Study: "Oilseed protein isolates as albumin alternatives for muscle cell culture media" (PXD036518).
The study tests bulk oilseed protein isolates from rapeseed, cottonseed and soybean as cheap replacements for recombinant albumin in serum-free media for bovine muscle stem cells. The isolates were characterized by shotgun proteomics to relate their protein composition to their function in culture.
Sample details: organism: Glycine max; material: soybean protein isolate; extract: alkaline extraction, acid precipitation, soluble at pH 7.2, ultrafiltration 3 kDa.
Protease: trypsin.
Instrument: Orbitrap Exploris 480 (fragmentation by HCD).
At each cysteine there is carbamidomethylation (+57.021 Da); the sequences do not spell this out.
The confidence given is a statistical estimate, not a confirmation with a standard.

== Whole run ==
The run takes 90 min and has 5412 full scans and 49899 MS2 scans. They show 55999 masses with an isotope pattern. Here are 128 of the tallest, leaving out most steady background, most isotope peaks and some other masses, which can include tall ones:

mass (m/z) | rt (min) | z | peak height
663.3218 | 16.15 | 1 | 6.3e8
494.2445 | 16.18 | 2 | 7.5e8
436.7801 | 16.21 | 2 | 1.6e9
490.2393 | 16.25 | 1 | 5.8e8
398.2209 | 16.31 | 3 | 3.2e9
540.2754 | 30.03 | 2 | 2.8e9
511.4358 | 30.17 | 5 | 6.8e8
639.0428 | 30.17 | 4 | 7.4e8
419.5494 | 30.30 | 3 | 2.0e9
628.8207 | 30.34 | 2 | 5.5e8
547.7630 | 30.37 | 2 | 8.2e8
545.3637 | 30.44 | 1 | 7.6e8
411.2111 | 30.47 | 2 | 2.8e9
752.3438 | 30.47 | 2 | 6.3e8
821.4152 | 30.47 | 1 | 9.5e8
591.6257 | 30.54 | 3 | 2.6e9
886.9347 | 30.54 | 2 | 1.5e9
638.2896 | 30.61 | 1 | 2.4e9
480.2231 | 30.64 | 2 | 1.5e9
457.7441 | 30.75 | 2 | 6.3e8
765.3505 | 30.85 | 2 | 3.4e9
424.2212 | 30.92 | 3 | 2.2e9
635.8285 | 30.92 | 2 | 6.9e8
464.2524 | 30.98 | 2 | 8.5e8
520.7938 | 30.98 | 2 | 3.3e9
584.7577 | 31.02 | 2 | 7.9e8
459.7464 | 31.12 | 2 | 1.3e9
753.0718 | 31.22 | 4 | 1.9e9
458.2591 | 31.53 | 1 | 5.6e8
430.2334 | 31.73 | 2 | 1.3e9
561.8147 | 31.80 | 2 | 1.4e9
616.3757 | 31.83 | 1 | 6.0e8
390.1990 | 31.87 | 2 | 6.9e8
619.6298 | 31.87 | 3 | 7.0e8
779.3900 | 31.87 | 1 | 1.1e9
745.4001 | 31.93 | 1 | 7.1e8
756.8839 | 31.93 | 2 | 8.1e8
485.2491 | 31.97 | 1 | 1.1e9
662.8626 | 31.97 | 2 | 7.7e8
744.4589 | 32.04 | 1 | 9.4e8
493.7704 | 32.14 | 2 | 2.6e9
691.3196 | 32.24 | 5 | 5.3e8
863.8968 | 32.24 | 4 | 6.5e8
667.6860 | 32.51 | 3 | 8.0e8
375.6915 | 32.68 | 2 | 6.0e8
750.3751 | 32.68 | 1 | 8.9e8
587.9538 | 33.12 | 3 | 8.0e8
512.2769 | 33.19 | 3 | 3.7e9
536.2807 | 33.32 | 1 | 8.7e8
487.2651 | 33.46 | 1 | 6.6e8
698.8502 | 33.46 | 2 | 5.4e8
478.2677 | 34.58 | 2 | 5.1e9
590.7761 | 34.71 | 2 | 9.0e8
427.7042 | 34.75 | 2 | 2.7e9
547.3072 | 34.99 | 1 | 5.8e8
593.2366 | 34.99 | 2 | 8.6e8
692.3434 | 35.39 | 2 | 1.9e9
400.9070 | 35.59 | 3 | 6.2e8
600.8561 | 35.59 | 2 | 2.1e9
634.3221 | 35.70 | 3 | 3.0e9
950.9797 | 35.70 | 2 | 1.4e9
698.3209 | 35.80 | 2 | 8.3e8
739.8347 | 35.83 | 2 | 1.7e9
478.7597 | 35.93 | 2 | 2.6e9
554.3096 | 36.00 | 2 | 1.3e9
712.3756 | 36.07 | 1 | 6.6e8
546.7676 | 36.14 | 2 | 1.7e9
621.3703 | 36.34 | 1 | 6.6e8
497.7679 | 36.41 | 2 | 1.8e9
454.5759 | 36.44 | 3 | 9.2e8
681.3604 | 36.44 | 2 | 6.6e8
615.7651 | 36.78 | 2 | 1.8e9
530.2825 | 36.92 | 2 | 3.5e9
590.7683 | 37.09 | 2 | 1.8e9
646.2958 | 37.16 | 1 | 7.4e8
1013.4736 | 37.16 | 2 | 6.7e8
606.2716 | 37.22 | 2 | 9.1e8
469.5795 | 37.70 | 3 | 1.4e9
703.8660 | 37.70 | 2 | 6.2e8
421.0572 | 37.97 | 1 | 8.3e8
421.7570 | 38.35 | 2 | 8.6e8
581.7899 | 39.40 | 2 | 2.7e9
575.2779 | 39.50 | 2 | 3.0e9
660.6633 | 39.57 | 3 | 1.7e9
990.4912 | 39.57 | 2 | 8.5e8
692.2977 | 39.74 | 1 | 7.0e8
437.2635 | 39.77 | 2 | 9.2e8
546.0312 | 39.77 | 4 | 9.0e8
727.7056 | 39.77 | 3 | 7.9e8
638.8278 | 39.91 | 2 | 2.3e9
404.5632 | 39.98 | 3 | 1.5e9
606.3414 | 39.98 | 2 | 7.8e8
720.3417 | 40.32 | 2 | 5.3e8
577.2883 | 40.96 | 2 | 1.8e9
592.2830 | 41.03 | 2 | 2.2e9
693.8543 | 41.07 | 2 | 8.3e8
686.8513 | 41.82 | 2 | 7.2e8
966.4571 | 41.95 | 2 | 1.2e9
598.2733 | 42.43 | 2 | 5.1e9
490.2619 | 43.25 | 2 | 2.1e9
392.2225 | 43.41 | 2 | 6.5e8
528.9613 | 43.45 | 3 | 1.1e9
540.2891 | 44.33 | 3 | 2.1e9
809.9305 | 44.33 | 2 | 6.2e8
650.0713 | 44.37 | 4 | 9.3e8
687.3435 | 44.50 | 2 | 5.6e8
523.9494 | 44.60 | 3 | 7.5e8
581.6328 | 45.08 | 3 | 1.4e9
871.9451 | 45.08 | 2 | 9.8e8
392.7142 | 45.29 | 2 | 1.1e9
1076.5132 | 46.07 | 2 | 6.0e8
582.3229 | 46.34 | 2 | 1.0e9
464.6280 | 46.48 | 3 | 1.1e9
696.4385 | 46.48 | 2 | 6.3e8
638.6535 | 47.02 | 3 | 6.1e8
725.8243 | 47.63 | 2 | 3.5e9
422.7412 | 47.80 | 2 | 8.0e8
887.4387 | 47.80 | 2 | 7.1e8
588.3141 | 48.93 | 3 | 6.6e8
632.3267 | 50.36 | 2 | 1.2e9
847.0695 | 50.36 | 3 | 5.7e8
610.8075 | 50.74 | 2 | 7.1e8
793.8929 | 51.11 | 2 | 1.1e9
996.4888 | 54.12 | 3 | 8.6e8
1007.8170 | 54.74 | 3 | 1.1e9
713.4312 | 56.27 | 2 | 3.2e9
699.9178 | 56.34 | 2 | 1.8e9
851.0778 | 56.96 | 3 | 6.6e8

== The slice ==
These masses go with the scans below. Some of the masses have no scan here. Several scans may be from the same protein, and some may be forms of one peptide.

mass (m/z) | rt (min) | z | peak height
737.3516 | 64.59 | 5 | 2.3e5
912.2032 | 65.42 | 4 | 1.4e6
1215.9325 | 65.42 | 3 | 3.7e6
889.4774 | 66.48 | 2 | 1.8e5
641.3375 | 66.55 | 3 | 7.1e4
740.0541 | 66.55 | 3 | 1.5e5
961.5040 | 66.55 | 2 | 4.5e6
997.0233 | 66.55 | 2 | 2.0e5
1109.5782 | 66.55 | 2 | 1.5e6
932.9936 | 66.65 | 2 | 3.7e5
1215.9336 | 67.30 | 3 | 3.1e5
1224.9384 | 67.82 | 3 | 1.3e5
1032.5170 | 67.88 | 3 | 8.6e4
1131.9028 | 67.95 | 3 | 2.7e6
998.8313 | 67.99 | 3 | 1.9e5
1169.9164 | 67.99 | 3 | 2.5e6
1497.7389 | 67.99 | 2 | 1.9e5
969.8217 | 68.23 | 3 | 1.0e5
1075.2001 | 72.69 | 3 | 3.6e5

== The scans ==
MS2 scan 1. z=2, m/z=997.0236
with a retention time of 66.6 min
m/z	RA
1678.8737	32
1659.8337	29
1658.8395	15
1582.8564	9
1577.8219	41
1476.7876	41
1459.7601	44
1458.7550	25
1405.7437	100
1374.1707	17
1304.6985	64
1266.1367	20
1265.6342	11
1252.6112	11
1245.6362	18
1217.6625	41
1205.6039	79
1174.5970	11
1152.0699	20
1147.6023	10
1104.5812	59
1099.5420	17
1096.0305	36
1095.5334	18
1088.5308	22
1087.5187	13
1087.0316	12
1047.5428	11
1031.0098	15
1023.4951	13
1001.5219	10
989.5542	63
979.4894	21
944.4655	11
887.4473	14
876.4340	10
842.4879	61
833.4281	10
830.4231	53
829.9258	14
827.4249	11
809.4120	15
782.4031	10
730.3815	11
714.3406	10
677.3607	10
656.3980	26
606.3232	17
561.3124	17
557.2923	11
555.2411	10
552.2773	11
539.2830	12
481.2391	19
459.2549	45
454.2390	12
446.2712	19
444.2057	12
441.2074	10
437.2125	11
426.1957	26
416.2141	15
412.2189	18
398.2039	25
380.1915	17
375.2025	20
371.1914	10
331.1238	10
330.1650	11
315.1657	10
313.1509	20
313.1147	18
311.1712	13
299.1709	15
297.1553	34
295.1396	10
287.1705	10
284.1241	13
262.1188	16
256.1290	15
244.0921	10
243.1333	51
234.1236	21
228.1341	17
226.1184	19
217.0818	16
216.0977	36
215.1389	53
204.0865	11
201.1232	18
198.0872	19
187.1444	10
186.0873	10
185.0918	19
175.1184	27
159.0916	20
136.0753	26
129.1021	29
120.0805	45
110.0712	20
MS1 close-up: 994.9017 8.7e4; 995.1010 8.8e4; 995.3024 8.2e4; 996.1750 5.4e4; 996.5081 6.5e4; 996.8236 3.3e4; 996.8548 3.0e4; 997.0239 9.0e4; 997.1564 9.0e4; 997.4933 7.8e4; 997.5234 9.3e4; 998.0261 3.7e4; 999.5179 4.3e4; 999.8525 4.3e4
Assignment: AGSVTTATSLDFPALSWLR (confident, 99%)
Peaks accounted for:
mz,ion
1405.7437,y12
1304.6985,y11
989.5542,y8
842.4879,y7
1104.5812,y9
120.0805,Imm-F
1459.7601,y13-NH3
1476.7876,y13
1217.6625,y10
1577.8219,y14
216.0977,b3
297.1553,b4-H2O
1678.8737,y15
175.1184,y1
398.2039,b5-H2O
159.0916,Imm-W
198.0872,b3-H2O
561.3124,y4
416.2141,b5
730.3815,y13-NH3 2+
315.1657,b4
287.1705,a4

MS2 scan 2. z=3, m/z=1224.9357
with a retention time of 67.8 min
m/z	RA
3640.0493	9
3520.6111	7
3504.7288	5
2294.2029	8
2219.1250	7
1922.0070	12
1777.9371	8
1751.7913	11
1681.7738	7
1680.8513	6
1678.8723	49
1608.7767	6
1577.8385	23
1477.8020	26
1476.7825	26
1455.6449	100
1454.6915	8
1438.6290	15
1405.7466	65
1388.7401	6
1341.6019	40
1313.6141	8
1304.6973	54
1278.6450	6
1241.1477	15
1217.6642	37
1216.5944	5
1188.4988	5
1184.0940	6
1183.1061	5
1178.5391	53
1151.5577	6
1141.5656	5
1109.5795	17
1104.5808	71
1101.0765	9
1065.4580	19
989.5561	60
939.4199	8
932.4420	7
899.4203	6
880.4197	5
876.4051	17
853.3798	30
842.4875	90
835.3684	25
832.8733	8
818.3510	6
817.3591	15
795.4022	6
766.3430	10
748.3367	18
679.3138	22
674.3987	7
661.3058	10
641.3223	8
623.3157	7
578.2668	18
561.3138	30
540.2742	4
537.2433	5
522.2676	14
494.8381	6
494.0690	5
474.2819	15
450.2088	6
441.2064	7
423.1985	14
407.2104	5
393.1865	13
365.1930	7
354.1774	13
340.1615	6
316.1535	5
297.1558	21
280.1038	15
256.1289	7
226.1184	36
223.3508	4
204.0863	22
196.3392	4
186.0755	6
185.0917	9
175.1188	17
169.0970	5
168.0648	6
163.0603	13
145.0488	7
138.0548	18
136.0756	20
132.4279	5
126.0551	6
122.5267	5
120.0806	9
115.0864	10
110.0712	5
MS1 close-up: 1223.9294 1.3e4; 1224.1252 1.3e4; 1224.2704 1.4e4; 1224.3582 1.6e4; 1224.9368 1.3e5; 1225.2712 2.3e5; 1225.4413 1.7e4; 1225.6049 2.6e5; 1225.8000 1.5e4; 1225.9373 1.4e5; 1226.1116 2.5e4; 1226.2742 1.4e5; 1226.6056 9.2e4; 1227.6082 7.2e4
Assignment: (fo)-HNIGQTSSPDIYNPQAGSVTTATSLDFPALSWLR (doubtful, 35%) / something unlisted (leaning, 65%)
Peaks accounted for:
mz,ion
1455.6449,b13
842.4875,y7
1104.5808,y9
1405.7466,y12
989.5561,y8
1304.6973,y11
1178.5391,b11
1678.8723,y15
1341.6019,b12
1217.6642,y10
226.1184,int PQ
853.3798,b8
561.3138,y4
1476.7825,y13
835.3684,b8-H2O
1577.8385,y14
679.3138,b6
297.1558,int PQA
136.0756,Imm-Y
1065.4580,b10
578.2668,b5
748.3367,b7-H2O
876.4051,b16 2+
175.1188,y1
1109.5795,y21 2+
474.2819,y3
1438.6290,b13-NH3
280.1038,b2
393.1865,b3
354.1774,int PQAG
1922.0070,y18
1751.7913,b16
766.3430,b7
661.3058,b6-H2O
120.0806,Imm-F
185.0917,int SP
1313.6141,a12
1777.9371,y16
939.4199,b18-H2O 2+
441.2064,int PQAGS
365.1930,a3
674.3987,y5
450.2088,b4
340.1615,b6 2+
169.0970,int PA
110.0712,Imm-H
540.2742,int PQAGSV

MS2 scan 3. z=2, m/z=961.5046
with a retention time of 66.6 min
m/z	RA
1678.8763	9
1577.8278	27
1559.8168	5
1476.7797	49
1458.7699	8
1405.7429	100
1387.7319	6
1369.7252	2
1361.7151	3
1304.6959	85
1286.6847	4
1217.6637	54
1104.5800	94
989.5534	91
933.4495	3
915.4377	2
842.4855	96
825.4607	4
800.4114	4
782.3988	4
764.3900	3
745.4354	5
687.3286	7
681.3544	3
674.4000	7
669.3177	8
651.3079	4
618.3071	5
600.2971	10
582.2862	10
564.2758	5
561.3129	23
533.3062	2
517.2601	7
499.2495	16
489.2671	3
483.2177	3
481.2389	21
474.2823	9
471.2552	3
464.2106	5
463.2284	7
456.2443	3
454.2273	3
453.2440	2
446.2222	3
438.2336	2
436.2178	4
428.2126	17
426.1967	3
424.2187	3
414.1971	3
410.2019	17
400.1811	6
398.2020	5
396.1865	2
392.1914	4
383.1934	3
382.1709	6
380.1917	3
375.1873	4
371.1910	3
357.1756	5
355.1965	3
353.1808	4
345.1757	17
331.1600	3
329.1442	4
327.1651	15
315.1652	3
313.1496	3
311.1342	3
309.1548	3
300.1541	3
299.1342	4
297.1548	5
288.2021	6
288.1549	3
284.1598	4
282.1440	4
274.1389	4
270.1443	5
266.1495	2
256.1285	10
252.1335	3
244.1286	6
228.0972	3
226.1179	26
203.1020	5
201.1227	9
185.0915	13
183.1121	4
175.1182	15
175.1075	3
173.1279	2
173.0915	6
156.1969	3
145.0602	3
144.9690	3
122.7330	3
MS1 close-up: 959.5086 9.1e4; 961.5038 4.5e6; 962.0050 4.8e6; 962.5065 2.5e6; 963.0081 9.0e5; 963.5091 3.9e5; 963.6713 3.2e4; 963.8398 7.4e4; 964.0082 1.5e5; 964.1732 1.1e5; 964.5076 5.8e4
Against scan 1, this peptide measures about 71.04 Da lighter. The two peak together, so the shorter may have broken off the longer in the ion source. Shared peaks include that scan's y8, y9, y10, y11, y12, y13, y14 and y15. Shifted by that mass: scan 1's b3 to 145.0602 (b2 here), b4 to 244.1286 (b3 here), b5 to 345.1757 (b4 here).
Assignment: GSVTTATSLDFPALSWLR (confident, 99%)
Peaks accounted for:
mz,ion
1405.7429,y12
842.4855,y7
1104.5800,y9
989.5534,y8
1304.6959,y11
1217.6637,y10
1476.7797,y13
1577.8278,y14
226.1179,b3-H2O
561.3129,y4
345.1757,b4
428.2126,b5-H2O
499.2495,b6-H2O
327.1651,b4-H2O
175.1182,y1
185.0915,int TT-H2O
600.2971,b7-H2O
256.1285,int TTA-H2O
201.1227,int VT
474.2823,y3
1678.8763,y15
1458.7699,y13-H2O
517.2601,b6
687.3286,b8-H2O
674.4000,y5
288.2021,y2
244.1286,b3
173.0915,int TA
1387.7319,y12-H2O
270.1443,int SVT-H2O
745.4354,y6
1559.8168,y14-H2O
203.1020,int TT
618.3071,b7
274.1389,int TTA
800.4114,b9-H2O
825.4607,y7-NH3
1286.6847,y11-H2O
183.1121,int VT-H2O
375.1873,int TTAT
446.2222,b5
288.1549,int SVT
489.2671,a6
933.4495,b10
145.0602,b2
175.1075,int TT-CO
173.1279,int VT-CO
915.4377,b10-H2O

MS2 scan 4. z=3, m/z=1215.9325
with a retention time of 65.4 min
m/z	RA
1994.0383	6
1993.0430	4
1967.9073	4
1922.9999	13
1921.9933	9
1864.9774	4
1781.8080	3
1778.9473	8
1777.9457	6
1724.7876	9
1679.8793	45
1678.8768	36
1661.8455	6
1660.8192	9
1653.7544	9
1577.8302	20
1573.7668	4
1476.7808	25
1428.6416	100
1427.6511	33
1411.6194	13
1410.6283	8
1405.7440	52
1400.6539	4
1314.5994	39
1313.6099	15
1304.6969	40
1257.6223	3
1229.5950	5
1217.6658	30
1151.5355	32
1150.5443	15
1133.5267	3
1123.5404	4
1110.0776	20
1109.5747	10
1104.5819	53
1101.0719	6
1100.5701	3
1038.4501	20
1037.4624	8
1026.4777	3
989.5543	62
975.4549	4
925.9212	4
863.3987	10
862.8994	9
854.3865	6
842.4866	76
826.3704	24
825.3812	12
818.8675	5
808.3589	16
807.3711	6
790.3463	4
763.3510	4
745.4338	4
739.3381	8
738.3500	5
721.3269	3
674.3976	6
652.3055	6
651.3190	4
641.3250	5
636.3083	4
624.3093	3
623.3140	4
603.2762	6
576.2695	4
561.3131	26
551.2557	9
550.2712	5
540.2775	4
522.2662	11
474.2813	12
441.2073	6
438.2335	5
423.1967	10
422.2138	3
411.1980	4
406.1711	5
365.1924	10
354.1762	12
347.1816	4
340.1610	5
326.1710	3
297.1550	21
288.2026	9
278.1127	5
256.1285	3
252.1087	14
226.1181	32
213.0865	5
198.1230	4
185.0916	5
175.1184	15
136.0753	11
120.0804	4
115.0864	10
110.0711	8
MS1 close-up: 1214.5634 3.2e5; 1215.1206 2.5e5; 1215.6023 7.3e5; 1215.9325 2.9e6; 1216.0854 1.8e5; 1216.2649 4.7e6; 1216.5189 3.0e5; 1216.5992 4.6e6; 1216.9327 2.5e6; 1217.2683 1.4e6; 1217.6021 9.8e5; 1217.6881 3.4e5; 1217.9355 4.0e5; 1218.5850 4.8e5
Against scan 1, the neutral mass is about 1652.74 Da heavier. The peaks in common include that scan's y8, y9, y10, y11, y12, y13, y14 and y15. Moved by the same mass: scan 1's b4 to 1967.9073 (b19 here).
Assignment: HNIGQ(deam)TSSPDIYNPQAGSVTTATSLDFPALSWLR (fairly confident, 85%) / something unlisted (doubtful, 15%)
Peaks accounted for:
mz,ion
1428.6416,b13
842.4866,y7
989.5543,y8
1104.5819,y9
1405.7440,y12
1679.8793,y15 isotope
1304.6969,y11
1314.5994,b12
1678.8768,y15
226.1181,int PQ
1151.5355,b11
1217.6658,y10
561.3131,y4
1476.7808,y13
826.3704,b8
297.1550,int PQA
1038.4501,b10
1577.8302,y14
1110.0776,y21 2+ isotope
808.3589,b8-H2O
175.1184,y1
252.1087,b2
1922.9999,y18 isotope
1411.6194,b13-NH3
354.1762,int PQAG
474.2813,y3
136.0753,Imm-Y
863.3987,b16 2+ isotope
1109.5747,y21 2+
365.1924,b3
1724.7876,b16
1653.7544,b15
862.8994,b16 2+
551.2557,b5
1921.9933,y18
288.2026,y2
1410.6283,b13-H2O
110.0711,Imm-H
1778.9473,y16 isotope
739.3381,b7
674.3976,y5
1777.9457,y16
441.2073,int PQAGS
1994.0383,y19 isotope
652.3055,b6
1661.8455,y15-NH3
1101.0719,y21-NH3 2+
854.3865,b16-NH3 2+
603.2762,int PDIYN
340.1610,int NPQ
818.8675,b15-NH3 2+
213.0865,int PD
185.0916,int SP
278.1127,int YN
1993.0430,y19
540.2775,int PQAGSV
1967.9073,b19
198.1230,int PQ-CO
925.9212,b18-H2O 2+
1123.5404,a11
745.4338,y6
411.1980,int NPQA
347.1816,b3-H2O
763.3510,b14 2+
576.2695,b11 2+
975.4549,b19-H2O 2+
120.0804,Imm-F
1864.9774,y17
422.2138,b4
624.3093,a6
326.1710,int PDI
1781.8080,b17
721.3269,b7-H2O
1133.5267,b11-H2O
1100.5701,y21-H2O 2+

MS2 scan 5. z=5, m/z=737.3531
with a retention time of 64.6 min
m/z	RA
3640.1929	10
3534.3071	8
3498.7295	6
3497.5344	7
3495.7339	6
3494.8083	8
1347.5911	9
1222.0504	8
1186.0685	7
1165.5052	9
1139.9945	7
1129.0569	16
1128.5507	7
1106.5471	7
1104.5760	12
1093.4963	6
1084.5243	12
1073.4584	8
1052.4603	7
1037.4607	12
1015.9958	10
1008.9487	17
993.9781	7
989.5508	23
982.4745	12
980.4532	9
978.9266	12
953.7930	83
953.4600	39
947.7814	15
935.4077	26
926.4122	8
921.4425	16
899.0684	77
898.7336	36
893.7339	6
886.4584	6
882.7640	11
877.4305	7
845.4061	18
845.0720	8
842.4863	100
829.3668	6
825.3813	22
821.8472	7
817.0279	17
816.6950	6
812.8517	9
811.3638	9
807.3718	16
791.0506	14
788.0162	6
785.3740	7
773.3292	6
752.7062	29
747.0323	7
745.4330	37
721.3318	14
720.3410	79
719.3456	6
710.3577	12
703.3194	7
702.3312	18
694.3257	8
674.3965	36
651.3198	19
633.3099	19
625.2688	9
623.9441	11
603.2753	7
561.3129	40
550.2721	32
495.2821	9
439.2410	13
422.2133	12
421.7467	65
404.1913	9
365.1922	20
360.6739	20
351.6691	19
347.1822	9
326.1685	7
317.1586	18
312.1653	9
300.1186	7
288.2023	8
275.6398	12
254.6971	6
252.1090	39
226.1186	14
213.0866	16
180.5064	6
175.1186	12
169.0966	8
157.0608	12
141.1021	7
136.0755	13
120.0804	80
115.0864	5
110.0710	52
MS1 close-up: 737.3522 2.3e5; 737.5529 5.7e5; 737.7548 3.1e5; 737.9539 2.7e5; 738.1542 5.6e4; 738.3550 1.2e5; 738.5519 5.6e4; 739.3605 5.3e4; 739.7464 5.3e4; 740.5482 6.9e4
Assignment: HNIGQTSSPDIYNPQAGSVTTATSLDFPALSWLR and a calcium ion in place of two protons (+37.947 Da), position not fixed by the fragments (tentative, 40%) / something unlisted (tentative, 60%)
Peaks accounted for:
mz,ion
842.4863,y7
120.0804,Imm-F
720.3410,b7-H2O
421.7467,y7 2+
110.0710,Imm-H
561.3129,y4
252.1090,b2
745.4330,y6
674.3965,y5
550.2721,b5
989.5508,y8
825.3813,b8
360.6739,b7-H2O 2+
365.1922,b3
633.3099,b6-H2O
651.3198,b6
317.1586,b6-H2O 2+
1129.0569,y21 2+ isotope
921.4425,p 4+
213.0866,int PD
807.3718,b8-H2O
226.1186,int PQ
721.3318,b7-NH3
136.0755,Imm-Y
422.2133,b4
275.6398,b5 2+
175.1186,y1
1037.4607,b10
1015.9958,y19 2+
404.1913,b8-H2O 2+
1347.5911,b26 2+
347.1822,b3-H2O
495.2821,y8 2+
288.2023,y2
169.0966,int PA
300.1186,int SPD
141.1021,int PA-CO
603.2753,int PDIYN
326.1685,int PDI
1128.5507,y21 2+

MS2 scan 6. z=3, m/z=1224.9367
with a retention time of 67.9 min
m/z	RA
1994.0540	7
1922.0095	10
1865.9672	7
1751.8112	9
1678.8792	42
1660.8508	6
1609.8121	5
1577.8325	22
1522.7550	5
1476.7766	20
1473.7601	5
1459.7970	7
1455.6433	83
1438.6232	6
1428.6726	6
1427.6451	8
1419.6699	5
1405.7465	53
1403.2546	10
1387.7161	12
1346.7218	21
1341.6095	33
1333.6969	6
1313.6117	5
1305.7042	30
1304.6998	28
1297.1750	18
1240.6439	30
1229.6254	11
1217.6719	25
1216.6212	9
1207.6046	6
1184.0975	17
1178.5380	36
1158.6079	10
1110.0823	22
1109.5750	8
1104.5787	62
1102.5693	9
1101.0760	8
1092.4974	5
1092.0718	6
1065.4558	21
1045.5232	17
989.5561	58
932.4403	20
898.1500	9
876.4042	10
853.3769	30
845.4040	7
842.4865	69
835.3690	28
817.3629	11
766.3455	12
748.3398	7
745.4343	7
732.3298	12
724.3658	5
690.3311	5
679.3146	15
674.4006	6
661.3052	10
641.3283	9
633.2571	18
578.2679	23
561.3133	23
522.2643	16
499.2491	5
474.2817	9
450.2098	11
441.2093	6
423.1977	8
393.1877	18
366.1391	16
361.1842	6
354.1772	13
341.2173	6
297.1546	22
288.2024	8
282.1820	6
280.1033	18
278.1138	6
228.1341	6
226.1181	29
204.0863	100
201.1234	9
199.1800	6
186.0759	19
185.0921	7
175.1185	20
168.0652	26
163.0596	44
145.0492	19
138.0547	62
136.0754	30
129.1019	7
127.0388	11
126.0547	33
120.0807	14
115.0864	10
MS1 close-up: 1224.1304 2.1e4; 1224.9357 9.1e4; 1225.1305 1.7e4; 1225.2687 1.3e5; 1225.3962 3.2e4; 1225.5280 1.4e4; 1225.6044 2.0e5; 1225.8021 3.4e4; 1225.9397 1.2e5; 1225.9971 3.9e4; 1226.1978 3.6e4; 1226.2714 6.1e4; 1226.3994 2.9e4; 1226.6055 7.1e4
Relative to scan 4, this peptide measures about 27.01 Da heavier. Shared peaks include that scan's y10, y11, y12, y13, y14, y15, y18 and y21 2+. Shifted by that mass: scan 4's b5 to 578.2679, b6 to 679.3146, b7 to 766.3455, b8 to 853.3769, b10 to 1065.4558.
Assignment: (fo)-HNIGQTSSPDIYNPQAGSVTTATSLDFPALSWLR (tentative, 55%) / something unlisted (tentative, 45%)
Peaks accounted for:
mz,ion
1455.6433,b13
842.4865,y7
1104.5787,y9
989.5561,y8
1405.7465,y12
1678.8792,y15
1178.5380,b11
1341.6095,b12
1305.7042,y11 isotope
853.3769,b8
136.0754,Imm-Y
226.1181,int PQ
835.3690,b8-H2O
1304.6998,y11
1217.6719,y10
578.2679,b5
561.3133,y4
297.1546,int PQA
1577.8325,y14
1065.4558,b10
1476.7766,y13
175.1185,y1
280.1033,b2
393.1877,b3
679.3146,b6
120.0807,Imm-F
354.1772,int PQAG
766.3455,b7
450.2098,b4
1922.0095,y18
661.3052,b6-H2O
876.4042,b16 2+
1751.8112,b16
201.1234,int VT
474.2817,y3
1101.0760,y21-NH3 2+
1109.5750,y21 2+
288.2024,y2
1427.6451,a13
748.3398,b7-H2O
745.4343,y6
185.0921,int SP
674.4006,y5
1438.6232,b13-NH3
1660.8508,y15-H2O
278.1138,int YN
441.2093,int PQAGS
282.1820,int PAL
228.1341,int NI
1313.6117,a12

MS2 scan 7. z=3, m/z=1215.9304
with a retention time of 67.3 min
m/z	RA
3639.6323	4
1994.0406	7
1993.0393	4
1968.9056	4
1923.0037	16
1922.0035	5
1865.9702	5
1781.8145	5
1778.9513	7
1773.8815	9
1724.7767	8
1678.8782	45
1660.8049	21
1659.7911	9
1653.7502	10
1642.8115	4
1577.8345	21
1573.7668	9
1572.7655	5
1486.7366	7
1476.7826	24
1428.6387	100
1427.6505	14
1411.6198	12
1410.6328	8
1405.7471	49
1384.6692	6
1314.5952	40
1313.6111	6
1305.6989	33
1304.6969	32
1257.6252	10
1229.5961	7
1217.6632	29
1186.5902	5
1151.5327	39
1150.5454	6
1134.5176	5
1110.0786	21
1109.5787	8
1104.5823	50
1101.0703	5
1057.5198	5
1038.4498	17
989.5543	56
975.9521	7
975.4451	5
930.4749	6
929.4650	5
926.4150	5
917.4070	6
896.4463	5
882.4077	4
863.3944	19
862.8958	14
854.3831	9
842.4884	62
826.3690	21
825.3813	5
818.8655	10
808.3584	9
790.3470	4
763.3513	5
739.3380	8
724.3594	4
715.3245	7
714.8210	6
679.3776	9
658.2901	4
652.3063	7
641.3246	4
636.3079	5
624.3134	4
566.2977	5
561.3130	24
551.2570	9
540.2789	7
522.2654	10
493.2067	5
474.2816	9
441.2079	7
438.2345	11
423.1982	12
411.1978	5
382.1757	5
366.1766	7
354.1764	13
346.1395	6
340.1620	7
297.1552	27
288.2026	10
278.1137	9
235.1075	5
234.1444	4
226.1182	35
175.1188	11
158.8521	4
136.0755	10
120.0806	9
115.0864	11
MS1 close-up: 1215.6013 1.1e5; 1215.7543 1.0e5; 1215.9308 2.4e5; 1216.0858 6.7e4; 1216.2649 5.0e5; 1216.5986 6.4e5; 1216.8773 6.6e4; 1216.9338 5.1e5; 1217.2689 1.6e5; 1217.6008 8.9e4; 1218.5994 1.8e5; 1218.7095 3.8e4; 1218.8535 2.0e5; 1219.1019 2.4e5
Same precursor as scan 4, but 2 min later. A modification may sit on another residue here, which would move the fragments between the two sites. Recurring here: scan 4's y11, y12, y13, y14, y15, y18, y19 and y21 2+.
Assignment: HN(deam)IGQTSSPDIYNPQAGSVTTATSLDFPALSWLR (fairly confident, 95%)
Peaks accounted for:
mz,ion
1428.6387,b13
842.4884,y7
989.5543,y8
1104.5823,y9
1405.7471,y12
1678.8782,y15
1314.5952,b12
1151.5327,b11
226.1182,int PQ
1305.6989,y11 isotope
1304.6969,y11
1217.6632,y10
297.1552,int PQA
561.3130,y4
1476.7826,y13
1577.8345,y14
826.3690,b8
863.3944,b16 2+ isotope
1038.4498,b10
862.8958,b16 2+
354.1764,int PQAG
1411.6198,b13-NH3
423.1982,b4
175.1188,y1
288.2026,y2
136.0755,Imm-Y
1653.7502,b15
818.8655,b15-NH3 2+
808.3584,b8-H2O
854.3831,b16-NH3 2+
278.1137,int YN
474.2816,y3
120.0806,Imm-F
551.2570,b5
1724.7767,b16
1410.6328,b13-H2O
739.3380,b7
1109.5787,y21 2+
715.3245,b13 2+ isotope
652.3063,b6
340.1620,int NPQ
441.2079,int PQAGS
975.9521,b19-NH3 2+
1994.0406,y19 isotope
366.1766,b3
540.2789,int PQAGSV
714.8210,b13 2+
926.4150,b18-NH3 2+
1101.0703,y21-NH3 2+
411.1978,int NPQA
763.3513,b14 2+
1781.8145,b17
975.4451,b19-H2O 2+
1922.0035,y18
882.4077,b17-H2O 2+
1993.0393,y19
624.3134,a6

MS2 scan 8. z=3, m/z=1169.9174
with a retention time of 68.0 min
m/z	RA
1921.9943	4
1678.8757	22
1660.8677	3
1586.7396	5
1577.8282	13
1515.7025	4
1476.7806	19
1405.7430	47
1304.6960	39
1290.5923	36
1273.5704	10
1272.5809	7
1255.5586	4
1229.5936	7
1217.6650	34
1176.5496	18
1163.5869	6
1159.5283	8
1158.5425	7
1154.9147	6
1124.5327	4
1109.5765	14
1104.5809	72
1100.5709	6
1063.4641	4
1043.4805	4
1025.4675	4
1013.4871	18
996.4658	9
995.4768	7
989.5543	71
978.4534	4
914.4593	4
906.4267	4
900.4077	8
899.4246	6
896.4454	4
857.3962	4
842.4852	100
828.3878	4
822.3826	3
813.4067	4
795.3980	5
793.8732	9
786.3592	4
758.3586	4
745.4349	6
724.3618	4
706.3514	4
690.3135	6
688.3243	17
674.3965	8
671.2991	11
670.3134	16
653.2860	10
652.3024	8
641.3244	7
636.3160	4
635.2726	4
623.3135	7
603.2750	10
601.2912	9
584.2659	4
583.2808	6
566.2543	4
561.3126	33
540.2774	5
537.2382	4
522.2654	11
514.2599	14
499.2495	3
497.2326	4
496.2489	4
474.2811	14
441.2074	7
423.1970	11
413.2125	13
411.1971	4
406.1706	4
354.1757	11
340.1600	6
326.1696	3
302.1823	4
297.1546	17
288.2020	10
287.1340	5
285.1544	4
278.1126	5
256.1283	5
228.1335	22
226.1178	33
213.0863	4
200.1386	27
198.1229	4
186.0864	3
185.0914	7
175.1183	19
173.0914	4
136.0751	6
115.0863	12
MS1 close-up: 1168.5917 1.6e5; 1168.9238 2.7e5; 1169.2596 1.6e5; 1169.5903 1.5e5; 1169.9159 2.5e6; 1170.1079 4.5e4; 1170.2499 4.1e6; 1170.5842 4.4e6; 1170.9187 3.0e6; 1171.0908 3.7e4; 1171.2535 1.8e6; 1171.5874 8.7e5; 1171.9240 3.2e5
Compared with scan 1, this peptide measures about 1514.70 Da heavier. Shared peaks include that scan's y8, y9, y10, y11, y12, y13, y14 and y15.
Assignment: NIGQTSSPDIYNPQAGSVTTATSLDFPALSWLR (confident, 99%)
Peaks accounted for:
mz,ion
842.4852,y7
1104.5809,y9
989.5543,y8
1405.7430,y12
1304.6960,y11
1290.5923,b12
1217.6650,y10
226.1178,int PQ
561.3126,y4
200.1386,a2
1678.8757,y15
228.1335,b2
1476.7806,y13
175.1183,y1
1176.5496,b11
1013.4871,b10
688.3243,b7
297.1546,int PQA
670.3134,b7-H2O
1109.5765,y21 2+
514.2599,b5
474.2811,y3
1577.8282,y14
413.2125,b4
354.1757,int PQAG
671.2991,b7-NH3
1273.5704,b12-NH3
603.2750,int PDIYN
288.2020,y2
601.2912,b6
996.4658,b10-NH3
900.4077,b9
674.3965,y5
1159.5283,b11-NH3
185.0914,int SP
995.4768,b10-H2O
1272.5809,b12-H2O
441.2074,int PQAGS
1158.5425,b11-H2O
136.0751,Imm-Y
340.1600,int NPQ
1100.5709,y21-H2O 2+
745.4349,y6
583.2808,b6-H2O
287.1340,int GQT
540.2774,int PQAGSV
278.1126,int YN
1586.7396,b15
584.2659,b6-NH3
285.1544,b3
411.1971,int NPQA
497.2326,b5-NH3
213.0863,int PD
496.2489,b5-H2O
1515.7025,b14
173.0914,int TA
198.1229,int PQ-CO
1921.9943,y18
326.1696,int PDI
186.0864,int GQ
1660.8677,y15-H2O

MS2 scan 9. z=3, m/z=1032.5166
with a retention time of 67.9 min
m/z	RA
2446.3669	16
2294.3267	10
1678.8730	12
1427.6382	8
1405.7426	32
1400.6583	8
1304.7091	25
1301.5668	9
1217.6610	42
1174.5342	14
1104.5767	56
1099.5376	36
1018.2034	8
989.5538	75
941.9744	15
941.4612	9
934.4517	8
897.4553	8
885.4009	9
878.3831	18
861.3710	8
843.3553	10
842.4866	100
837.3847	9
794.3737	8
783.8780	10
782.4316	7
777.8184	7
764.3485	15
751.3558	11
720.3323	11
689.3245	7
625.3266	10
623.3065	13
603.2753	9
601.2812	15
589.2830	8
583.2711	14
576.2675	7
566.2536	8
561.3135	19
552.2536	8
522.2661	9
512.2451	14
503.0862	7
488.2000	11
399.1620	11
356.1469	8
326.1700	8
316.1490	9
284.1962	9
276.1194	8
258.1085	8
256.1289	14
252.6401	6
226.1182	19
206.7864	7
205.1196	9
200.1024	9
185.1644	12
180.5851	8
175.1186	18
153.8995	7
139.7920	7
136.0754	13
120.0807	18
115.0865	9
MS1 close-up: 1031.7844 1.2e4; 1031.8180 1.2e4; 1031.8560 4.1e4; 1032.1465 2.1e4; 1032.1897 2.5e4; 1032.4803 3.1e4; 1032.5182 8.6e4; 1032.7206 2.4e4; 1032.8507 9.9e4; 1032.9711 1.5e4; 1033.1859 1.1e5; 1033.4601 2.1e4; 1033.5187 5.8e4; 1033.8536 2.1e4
Against scan 8, the neutral mass is about 412.20 Da lighter. Shared peaks include scan 8's y1, y4, y7, y8, y9, y10, y12 and y15. Shifted by that mass: scan 8's b7 to 276.1194 (b3 here), b9 to 488.2000 (b5 here), b10 to 601.2812 (b6 here), b11 to 764.3485 (b7 here), b12 to 878.3831 (b8 here).
Assignment: TSSPDIYNPQAGSVTTATSLDFPALSWLR (confident, 99%)
Peaks accounted for:
mz,ion
842.4866,y7
989.5538,y8
1104.5767,y9
1217.6610,y10
1405.7426,y12
226.1182,int PQ
561.3135,y4
878.3831,b8
175.1186,y1
120.0807,Imm-F
764.3485,b7
601.2812,b6
1174.5342,b11
583.2711,b6-H2O
136.0754,Imm-Y
1678.8730,y15
488.2000,b5
603.2753,int PDIYN
1301.5668,b13-NH3
316.1490,int SLD
200.1024,int QA
326.1700,int PDI
276.1194,b3
258.1085,b3-H2O

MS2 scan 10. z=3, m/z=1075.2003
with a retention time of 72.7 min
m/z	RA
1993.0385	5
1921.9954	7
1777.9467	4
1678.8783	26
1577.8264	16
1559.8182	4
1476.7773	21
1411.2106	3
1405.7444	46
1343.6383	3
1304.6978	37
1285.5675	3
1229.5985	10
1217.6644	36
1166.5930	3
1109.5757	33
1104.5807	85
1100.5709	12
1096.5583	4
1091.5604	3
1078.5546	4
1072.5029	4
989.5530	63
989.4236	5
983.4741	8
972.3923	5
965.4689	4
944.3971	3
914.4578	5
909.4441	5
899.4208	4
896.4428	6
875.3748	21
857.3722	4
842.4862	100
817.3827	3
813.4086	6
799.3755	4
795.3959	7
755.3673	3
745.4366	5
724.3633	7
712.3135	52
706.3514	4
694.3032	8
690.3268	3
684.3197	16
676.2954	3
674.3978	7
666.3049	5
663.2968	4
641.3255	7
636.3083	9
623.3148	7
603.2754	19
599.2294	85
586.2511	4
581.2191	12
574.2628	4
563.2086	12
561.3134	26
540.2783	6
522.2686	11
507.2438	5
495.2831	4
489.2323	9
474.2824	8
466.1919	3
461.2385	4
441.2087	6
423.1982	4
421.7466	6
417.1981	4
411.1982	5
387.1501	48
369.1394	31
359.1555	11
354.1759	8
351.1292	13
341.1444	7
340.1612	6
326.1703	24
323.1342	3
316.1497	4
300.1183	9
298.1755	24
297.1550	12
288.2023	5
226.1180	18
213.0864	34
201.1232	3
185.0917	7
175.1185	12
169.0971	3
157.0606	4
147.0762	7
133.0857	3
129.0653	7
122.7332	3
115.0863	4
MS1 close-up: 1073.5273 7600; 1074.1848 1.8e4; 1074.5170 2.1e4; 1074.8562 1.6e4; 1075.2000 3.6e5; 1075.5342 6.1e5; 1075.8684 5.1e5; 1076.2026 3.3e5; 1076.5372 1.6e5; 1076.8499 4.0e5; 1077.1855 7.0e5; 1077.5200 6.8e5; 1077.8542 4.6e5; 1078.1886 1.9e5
Against scan 9, the neutral mass is about 128.05 Da heavier. The peaks in common include that scan's y1, y4, y7, y8, y9, y10, y12 and y15.
Assignment: QTSSPDIYNPQAGSVTTATSLDFPALSWLR (confident, 99%)
Peaks accounted for:
mz,ion
842.4862,y7
1104.5807,y9
599.2294,b6-NH3
989.5530,y8
712.3135,b7-NH3
387.1501,b4-NH3
1405.7444,y12
1304.6978,y11
1217.6644,y10
213.0864,b2-NH3
1109.5757,y21 2+
1678.8783,y15
561.3134,y4
326.1703,int PDI
1476.7773,y13
875.3748,b8-NH3
603.2754,int PDIYN
226.1180,int PQ
1577.8264,y14
175.1185,y1
297.1550,int PQA
1100.5709,y21-H2O 2+
300.1183,b3-NH3
489.2323,int PDIY
474.2824,y3
354.1759,int PQAG
674.3978,y5
1921.9954,y18
129.0653,int AG
185.0917,int SP
421.7466,y7 2+
540.2783,int PQAGSV
441.2087,int PQAGS
340.1612,int NPQ
288.2023,y2
1993.0385,y19
989.4236,b9-NH3
745.4366,y6
411.1982,int NPQA
495.2831,y8 2+
316.1497,int SLD
417.1981,int TSLD
1559.8182,y14-H2O
1777.9467,y16
1285.5675,b12-NH3
1166.5930,y22 2+
169.0971,int PA
201.1232,int VT

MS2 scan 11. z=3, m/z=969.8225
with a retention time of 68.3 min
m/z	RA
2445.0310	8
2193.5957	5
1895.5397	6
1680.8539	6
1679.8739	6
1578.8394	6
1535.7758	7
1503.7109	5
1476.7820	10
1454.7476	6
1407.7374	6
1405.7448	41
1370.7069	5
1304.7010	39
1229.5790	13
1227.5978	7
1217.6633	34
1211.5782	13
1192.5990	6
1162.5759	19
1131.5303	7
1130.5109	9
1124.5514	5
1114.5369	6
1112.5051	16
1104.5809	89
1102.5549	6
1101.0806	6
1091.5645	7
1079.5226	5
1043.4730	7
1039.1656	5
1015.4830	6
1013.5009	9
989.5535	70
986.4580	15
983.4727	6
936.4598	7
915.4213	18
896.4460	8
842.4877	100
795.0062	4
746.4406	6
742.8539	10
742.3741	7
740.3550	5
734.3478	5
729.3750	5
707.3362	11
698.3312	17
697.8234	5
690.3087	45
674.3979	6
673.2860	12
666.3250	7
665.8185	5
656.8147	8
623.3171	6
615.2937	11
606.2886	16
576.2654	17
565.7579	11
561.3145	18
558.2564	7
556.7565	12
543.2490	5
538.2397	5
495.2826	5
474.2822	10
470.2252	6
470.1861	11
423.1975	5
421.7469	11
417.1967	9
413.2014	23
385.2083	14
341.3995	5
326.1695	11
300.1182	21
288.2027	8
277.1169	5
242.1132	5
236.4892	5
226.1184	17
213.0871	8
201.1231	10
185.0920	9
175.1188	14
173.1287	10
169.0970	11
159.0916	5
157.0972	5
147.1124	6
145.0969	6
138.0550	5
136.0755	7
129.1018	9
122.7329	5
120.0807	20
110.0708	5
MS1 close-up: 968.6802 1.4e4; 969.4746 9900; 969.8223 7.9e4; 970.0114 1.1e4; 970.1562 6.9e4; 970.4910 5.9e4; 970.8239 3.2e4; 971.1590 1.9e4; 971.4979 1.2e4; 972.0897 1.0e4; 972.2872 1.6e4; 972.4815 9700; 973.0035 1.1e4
Compared with scan 9, this peptide measures about 188.08 Da lighter. Shared peaks include that scan's y1, y4, y7, y8, y9, y10 and y12. Shifted by that mass: scan 9's b5 to 300.1182 (b3 here), b6 to 413.2014 (b4 here), b7 to 576.2654 (b5 here), b8 to 690.3087 (b6 here), b11 to 986.4580 (b9 here).
Assignment: SPDIYNPQAGSVTTATSLDFPALSWLR (confident, 99%)
Peaks accounted for:
mz,ion
842.4877,y7
1104.5809,y9
989.5535,y8
690.3087,b6
1405.7448,y12
1304.7010,y11
1217.6633,y10
413.2014,b4
300.1182,b3
120.0807,Imm-F
915.4213,b8
561.3145,y4
576.2654,b5
226.1184,int PQ
1112.5051,b11-H2O
986.4580,b9
385.2083,a4
175.1188,y1
1211.5782,b12-H2O
1229.5790,b12
673.2860,b6-NH3
421.7469,y7 2+
326.1695,int PDI
169.0970,int PA
1476.7820,y13
474.2822,y3
201.1231,int VT
173.1287,int VT-CO
1130.5109,b11
417.1967,int TSLD
185.0920,b2
288.2027,y2
213.0871,int PD
1043.4730,b10
136.0755,Imm-Y
558.2564,b5-H2O
674.3979,y5
1015.4830,a10
495.2826,y8 2+
159.0916,Imm-W
157.0972,a2

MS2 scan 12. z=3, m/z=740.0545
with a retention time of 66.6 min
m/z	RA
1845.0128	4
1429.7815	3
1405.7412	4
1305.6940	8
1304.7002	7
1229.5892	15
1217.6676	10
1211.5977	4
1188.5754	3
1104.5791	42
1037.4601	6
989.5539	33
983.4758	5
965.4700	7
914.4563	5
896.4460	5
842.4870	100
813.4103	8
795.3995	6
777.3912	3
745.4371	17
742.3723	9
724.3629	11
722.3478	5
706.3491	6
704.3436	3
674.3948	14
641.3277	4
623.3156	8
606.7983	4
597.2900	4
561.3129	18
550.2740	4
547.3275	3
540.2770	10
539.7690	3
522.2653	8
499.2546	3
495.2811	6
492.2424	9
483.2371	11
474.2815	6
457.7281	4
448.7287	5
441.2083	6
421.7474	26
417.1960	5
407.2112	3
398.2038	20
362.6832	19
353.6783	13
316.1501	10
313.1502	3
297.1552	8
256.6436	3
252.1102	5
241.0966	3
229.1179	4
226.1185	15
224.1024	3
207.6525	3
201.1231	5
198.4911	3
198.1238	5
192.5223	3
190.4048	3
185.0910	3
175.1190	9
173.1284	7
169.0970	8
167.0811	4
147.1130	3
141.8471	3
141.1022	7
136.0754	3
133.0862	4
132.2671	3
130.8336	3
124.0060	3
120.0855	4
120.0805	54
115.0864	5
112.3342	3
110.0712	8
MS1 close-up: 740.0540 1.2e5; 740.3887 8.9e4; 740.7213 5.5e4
Relative to scan 1, this peptide measures about 225.11 Da heavier. The two peak together, so the shorter may have broken off the longer in the ion source. Shared peaks include that scan's y1, y4, y7, y8, y9, y10, y11 and y12. Shifted by that mass: scan 1's b3 to 441.2083 (b5 here), b4 to 540.2770 (b6 here), b5 to 641.3277 (b7 here).
Assignment: PQAGSVTTATSLDFPALSWLR (confident, 99%)
Peaks accounted for:
mz,ion
842.4870,y7
120.0805,Imm-F
1104.5791,y9
989.5539,y8
421.7474,y7 2+
561.3129,y4
745.4371,y6
1229.5892,b13
226.1185,b2
674.3948,y5
724.3629,b8-H2O
316.1501,int SLD
1217.6676,y10
540.2770,b6
175.1190,y1
742.3723,b8
169.0970,int PA
623.3156,b7-H2O
297.1552,b3
522.2653,b6-H2O
1305.6940,y11 isotope
813.4103,b9
173.1284,int VT-CO
1304.7002,y11
141.1022,int PA-CO
441.2083,b5
474.2815,y3
495.2811,y8 2+
795.3995,b9-H2O
896.4460,b10-H2O
983.4758,b11-H2O
914.4563,b10
417.1960,int TSLD
201.1231,int VT
198.1238,a2
1405.7412,y12
641.3277,b7
1211.5977,b13-H2O
229.1179,int LD

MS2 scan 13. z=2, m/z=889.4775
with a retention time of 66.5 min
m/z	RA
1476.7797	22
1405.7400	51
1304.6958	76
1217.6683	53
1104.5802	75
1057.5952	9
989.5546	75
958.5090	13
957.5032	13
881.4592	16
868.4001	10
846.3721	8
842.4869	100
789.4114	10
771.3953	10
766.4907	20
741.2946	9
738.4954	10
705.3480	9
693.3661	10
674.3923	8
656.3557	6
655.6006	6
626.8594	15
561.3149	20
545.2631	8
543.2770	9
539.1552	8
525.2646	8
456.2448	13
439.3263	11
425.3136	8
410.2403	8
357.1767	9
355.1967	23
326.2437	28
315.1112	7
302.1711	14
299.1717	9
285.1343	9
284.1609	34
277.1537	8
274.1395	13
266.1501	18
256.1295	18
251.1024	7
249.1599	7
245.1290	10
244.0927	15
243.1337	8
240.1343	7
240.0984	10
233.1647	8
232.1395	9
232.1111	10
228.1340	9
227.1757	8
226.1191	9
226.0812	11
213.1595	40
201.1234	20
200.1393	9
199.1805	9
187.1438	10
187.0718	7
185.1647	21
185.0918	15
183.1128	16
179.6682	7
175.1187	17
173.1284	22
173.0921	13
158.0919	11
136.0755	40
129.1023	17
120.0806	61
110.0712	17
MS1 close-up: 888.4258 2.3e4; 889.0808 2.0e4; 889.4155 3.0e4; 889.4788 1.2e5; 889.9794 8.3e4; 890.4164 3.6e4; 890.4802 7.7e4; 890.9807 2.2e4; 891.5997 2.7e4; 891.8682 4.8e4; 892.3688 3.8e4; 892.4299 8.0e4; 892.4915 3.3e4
Relative to scan 3, this peptide measures about 144.05 Da lighter. The peaks in common include scan 3's y4, y5, y7, y8, y9, y10, y12 and y13. Moved by the same mass: scan 3's b4 to 201.1234 (b2 here), b5 to 302.1711 (b3 here).
Assignment: VTTATSLDFPALSWLR (confident, 99%)
Peaks accounted for:
mz,ion
842.4869,y7
1104.5802,y9
989.5546,y8
120.0806,Imm-F
1217.6683,y10
1405.7400,y12
284.1609,b3-H2O
355.1967,b4-H2O
1476.7797,y13
173.1284,a2
201.1234,b2
561.3149,y4
256.1295,int TTA-H2O
175.1187,y1
183.1128,b2-H2O
302.1711,b3
173.0921,int TA
274.1395,int TTA
456.2448,b5-H2O
158.0919,y1-NH3
245.1290,int FP
771.3953,b8-H2O
543.2770,b6-H2O
674.3923,y5
656.3557,b7-H2O

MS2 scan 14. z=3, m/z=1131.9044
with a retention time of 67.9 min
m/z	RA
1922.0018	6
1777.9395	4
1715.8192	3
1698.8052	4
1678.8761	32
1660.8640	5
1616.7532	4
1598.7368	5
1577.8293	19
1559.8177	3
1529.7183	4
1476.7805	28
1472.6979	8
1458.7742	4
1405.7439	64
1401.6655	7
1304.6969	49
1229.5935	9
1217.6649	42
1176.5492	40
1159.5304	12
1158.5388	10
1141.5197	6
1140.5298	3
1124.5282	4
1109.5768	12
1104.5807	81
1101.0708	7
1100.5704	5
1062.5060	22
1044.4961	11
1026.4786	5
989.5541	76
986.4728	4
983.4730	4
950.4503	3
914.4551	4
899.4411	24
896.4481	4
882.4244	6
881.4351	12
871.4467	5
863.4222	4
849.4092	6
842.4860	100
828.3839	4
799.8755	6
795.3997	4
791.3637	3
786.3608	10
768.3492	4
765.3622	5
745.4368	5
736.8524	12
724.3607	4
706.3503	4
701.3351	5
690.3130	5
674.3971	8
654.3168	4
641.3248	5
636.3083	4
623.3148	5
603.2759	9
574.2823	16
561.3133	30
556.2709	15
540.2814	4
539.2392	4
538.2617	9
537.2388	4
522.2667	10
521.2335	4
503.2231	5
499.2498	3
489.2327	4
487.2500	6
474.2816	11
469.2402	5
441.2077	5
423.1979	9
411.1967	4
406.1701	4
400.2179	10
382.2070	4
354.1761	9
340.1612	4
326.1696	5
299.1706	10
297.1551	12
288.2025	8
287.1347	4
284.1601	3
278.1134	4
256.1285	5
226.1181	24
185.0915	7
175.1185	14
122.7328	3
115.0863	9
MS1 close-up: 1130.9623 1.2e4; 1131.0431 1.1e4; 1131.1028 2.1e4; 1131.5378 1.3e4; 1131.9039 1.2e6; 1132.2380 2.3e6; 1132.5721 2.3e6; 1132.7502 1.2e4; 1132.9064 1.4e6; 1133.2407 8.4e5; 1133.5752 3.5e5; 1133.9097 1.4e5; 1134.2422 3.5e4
Compared with scan 8, the neutral mass is about 114.04 Da lighter. Shared peaks include that scan's y10, y11, y12, y13, y14, y15, y18 and y21 2+. Shifted by that mass: that scan's b4 to 299.1706 (b3 here), b5 to 400.2179 (b4 here), b6 to 487.2500 (b5 here), b7 to 574.2823 (b6 here), b9 to 786.3608 (b8 here).
Assignment: IGQTSSPDIYNPQAGSVTTATSLDFPALSWLR (confident, 99%)
Peaks accounted for:
mz,ion
842.4860,y7
1104.5807,y9
989.5541,y8
1405.7439,y12
1304.6969,y11
1217.6649,y10
1176.5492,b11
1678.8761,y15
561.3133,y4
1476.7805,y13
226.1181,int PQ
899.4411,b9
1062.5060,b10
1577.8293,y14
574.2823,b6
556.2709,b6-H2O
175.1185,y1
297.1551,int PQA
881.4351,b9-H2O
1109.5768,y21 2+
1159.5304,b11-NH3
474.2816,y3
1044.4961,b10-H2O
299.1706,b3
786.3608,b8
400.2179,b4
1158.5388,b11-H2O
603.2759,int PDIYN
354.1761,int PQAG
674.3971,y5
1472.6979,b14
288.2025,y2
1401.6655,b13
1101.0708,y21-NH3 2+
185.0915,int SP
882.4244,b9-NH3
487.2500,b5
1922.0018,y18
469.2402,b5-H2O
1660.8640,y15-H2O
1598.7368,b16-H2O
441.2077,int PQAGS
326.1696,int PDI
745.4368,y6
503.2231,int YNPQ
1100.5704,y21-H2O 2+
871.4467,a9
1458.7742,y13-H2O
1777.9395,y16
1698.8052,b17-NH3
768.3492,b8-H2O
382.2070,b4-H2O
340.1612,int NPQ
278.1134,int YN
1616.7532,b16
489.2327,int PDIY
287.1347,int GQT
411.1967,int NPQA
1529.7183,b15
1559.8177,y14-H2O
1715.8192,b17

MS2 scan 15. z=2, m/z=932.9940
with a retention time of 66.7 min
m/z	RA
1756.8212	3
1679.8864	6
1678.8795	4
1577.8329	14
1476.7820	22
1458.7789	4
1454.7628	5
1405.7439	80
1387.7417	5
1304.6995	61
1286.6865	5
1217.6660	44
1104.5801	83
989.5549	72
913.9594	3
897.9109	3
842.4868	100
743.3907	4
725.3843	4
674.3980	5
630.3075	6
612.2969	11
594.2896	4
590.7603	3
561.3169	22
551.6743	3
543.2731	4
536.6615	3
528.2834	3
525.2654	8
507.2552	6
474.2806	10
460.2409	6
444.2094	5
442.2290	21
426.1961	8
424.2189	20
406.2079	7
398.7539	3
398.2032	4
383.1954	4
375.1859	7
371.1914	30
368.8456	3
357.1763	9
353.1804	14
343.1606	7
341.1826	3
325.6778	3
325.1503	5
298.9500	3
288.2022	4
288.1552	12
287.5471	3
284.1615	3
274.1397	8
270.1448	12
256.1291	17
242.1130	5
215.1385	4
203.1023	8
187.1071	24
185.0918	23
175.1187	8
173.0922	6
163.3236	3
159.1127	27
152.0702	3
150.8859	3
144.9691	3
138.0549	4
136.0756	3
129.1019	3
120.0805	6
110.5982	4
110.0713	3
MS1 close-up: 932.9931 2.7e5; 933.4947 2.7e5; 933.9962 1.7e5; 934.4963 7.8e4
Relative to scan 3, the neutral mass is about 57.02 Da lighter. The peaks in common include that scan's y8, y9, y10, y11, y12, y13, y14 and y15. Moved by the same mass: that scan's b3 to 187.1071 (b2 here), b4 to 288.1552 (b3 here), b6 to 460.2409 (b5 here).
Assignment: SVTTATSLDFPALSWLR (confident, 99%)
Peaks accounted for:
mz,ion
842.4868,y7
1104.5801,y9
1405.7439,y12
989.5549,y8
1304.6995,y11
1217.6660,y10
371.1914,b4-H2O
159.1127,a2
187.1071,b2
185.0918,int TT-H2O
1476.7820,y13
561.3169,y4
442.2290,b5-H2O
256.1291,int TTA-H2O
1577.8329,y14
288.1552,b3
270.1448,b3-H2O
474.2806,y3
274.1397,int TTA
175.1187,y1
203.1023,int TT
375.1859,int TTAT
460.2409,b5
1679.8864,y15 isotope
120.0805,Imm-F
173.0922,int TA
630.3075,b7-H2O
674.3980,y5
1387.7417,y12-H2O
743.3907,b8-H2O
1678.8795,y15
543.2731,b6-H2O
288.2022,y2
1458.7789,y13-H2O

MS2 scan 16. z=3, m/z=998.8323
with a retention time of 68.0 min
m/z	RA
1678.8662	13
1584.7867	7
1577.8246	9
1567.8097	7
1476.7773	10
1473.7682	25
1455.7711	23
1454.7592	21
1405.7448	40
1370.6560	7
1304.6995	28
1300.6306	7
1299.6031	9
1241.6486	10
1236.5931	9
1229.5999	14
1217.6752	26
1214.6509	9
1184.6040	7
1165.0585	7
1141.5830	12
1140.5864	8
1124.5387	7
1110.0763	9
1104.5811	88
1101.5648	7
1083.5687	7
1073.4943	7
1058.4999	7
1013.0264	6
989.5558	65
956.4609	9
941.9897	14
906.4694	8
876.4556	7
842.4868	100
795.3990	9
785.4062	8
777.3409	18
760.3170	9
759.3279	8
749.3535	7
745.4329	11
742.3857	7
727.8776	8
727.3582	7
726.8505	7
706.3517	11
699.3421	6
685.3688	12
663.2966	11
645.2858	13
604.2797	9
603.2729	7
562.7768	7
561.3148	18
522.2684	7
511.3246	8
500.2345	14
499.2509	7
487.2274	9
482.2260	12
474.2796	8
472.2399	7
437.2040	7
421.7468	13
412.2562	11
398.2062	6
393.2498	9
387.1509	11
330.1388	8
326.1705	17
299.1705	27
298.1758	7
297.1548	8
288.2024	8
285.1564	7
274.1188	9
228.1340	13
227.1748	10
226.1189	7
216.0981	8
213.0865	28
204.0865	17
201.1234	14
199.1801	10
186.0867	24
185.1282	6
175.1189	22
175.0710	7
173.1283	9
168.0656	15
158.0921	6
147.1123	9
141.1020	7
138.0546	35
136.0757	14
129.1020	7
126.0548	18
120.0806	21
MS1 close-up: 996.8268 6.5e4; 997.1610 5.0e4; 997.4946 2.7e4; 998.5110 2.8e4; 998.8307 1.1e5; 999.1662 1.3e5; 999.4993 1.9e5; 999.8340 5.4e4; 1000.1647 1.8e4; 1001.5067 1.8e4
Relative to scan 11, this peptide measures about 87.03 Da heavier. The peaks in common include scan 11's y7, y7 2+, y8, y9, y10, y11, y12 and y13. Shifted by that mass: that scan's b3 to 387.1509 (b4 here), b4 to 500.2345 (b5 here), b5 to 663.2966 (b6 here), b6 to 777.3409 (b7 here), b9 to 1073.4943 (b10 here).
Assignment: SSPDIYNPQAGSVTTATSLDFPALSWLR (confident, 99%)
Peaks accounted for:
mz,ion
842.4868,y7
1104.5811,y9
989.5558,y8
1405.7448,y12
213.0865,int PD
1304.6995,y11
1217.6752,y10
175.1189,y1
120.0806,Imm-F
561.3148,y4
777.3409,b7
326.1705,int PDI
136.0757,Imm-Y
201.1234,int VT
500.2345,b5
421.7468,y7 2+
645.2858,b6-H2O
1678.8662,y15
482.2260,b5-H2O
745.4329,y6
387.1509,b4
663.2966,b6
1476.7773,y13
1577.8246,y14
173.1283,int VT-CO
760.3170,b7-NH3
274.1188,int SW
474.2796,y3
288.2024,y2
297.1548,int PQA
216.0981,int AGS
759.3279,b7-H2O
226.1189,int PQ
603.2729,int PDIYN
1073.4943,b10
472.2399,a5
175.0710,b2
158.0921,y1-NH3
185.1282,int AL

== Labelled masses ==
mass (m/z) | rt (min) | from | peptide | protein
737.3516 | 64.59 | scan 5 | HNIGQTSSPDIYNPQAGSVTTATSLDFPALSWLR with a calcium ion in place of two protons (+37.947 Da); the site is not settled (only a guess) | GY1, if the peptide is right
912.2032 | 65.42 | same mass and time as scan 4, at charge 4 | HNIGQ(deam)TSSPDIYNPQAGSVTTATSLDFPALSWLR | GY1
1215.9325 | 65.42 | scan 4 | HNIGQ(deam)TSSPDIYNPQAGSVTTATSLDFPALSWLR | GY1
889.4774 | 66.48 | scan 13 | VTTATSLDFPALSWLR | GY1
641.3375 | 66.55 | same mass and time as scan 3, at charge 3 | GSVTTATSLDFPALSWLR | GY1
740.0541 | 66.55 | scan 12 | PQAGSVTTATSLDFPALSWLR | GY1
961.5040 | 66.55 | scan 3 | GSVTTATSLDFPALSWLR | GY1
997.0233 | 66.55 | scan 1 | AGSVTTATSLDFPALSWLR | GY1
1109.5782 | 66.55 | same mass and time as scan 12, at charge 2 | PQAGSVTTATSLDFPALSWLR | GY1
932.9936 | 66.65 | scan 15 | SVTTATSLDFPALSWLR | GY1
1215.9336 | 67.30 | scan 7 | HN(deam)IGQTSSPDIYNPQAGSVTTATSLDFPALSWLR | GY1
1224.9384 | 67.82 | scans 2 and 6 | (fo)-HNIGQTSSPDIYNPQAGSVTTATSLDFPALSWLR (uncertain) | GY1, if the peptide is right
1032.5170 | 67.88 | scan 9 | TSSPDIYNPQAGSVTTATSLDFPALSWLR | GY1
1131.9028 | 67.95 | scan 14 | IGQTSSPDIYNPQAGSVTTATSLDFPALSWLR | GY1
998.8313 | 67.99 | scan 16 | SSPDIYNPQAGSVTTATSLDFPALSWLR | GY1
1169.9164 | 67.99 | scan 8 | NIGQTSSPDIYNPQAGSVTTATSLDFPALSWLR | GY1
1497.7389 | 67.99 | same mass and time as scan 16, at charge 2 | SSPDIYNPQAGSVTTATSLDFPALSWLR | GY1
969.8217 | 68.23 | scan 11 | SPDIYNPQAGSVTTATSLDFPALSWLR | GY1
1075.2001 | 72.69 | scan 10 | QTSSPDIYNPQAGSVTTATSLDFPALSWLR | GY1

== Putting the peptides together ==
- Scans 1, 3, 4, 7, 8, 9, 10, 11, 12, 13, 14, 15 and 16: 12 peptides of Glycinin G1 (GY1, P04776). These scans cover residues 323-356 of its 495 residues. Scans 2, 5 and 6 may belong here too.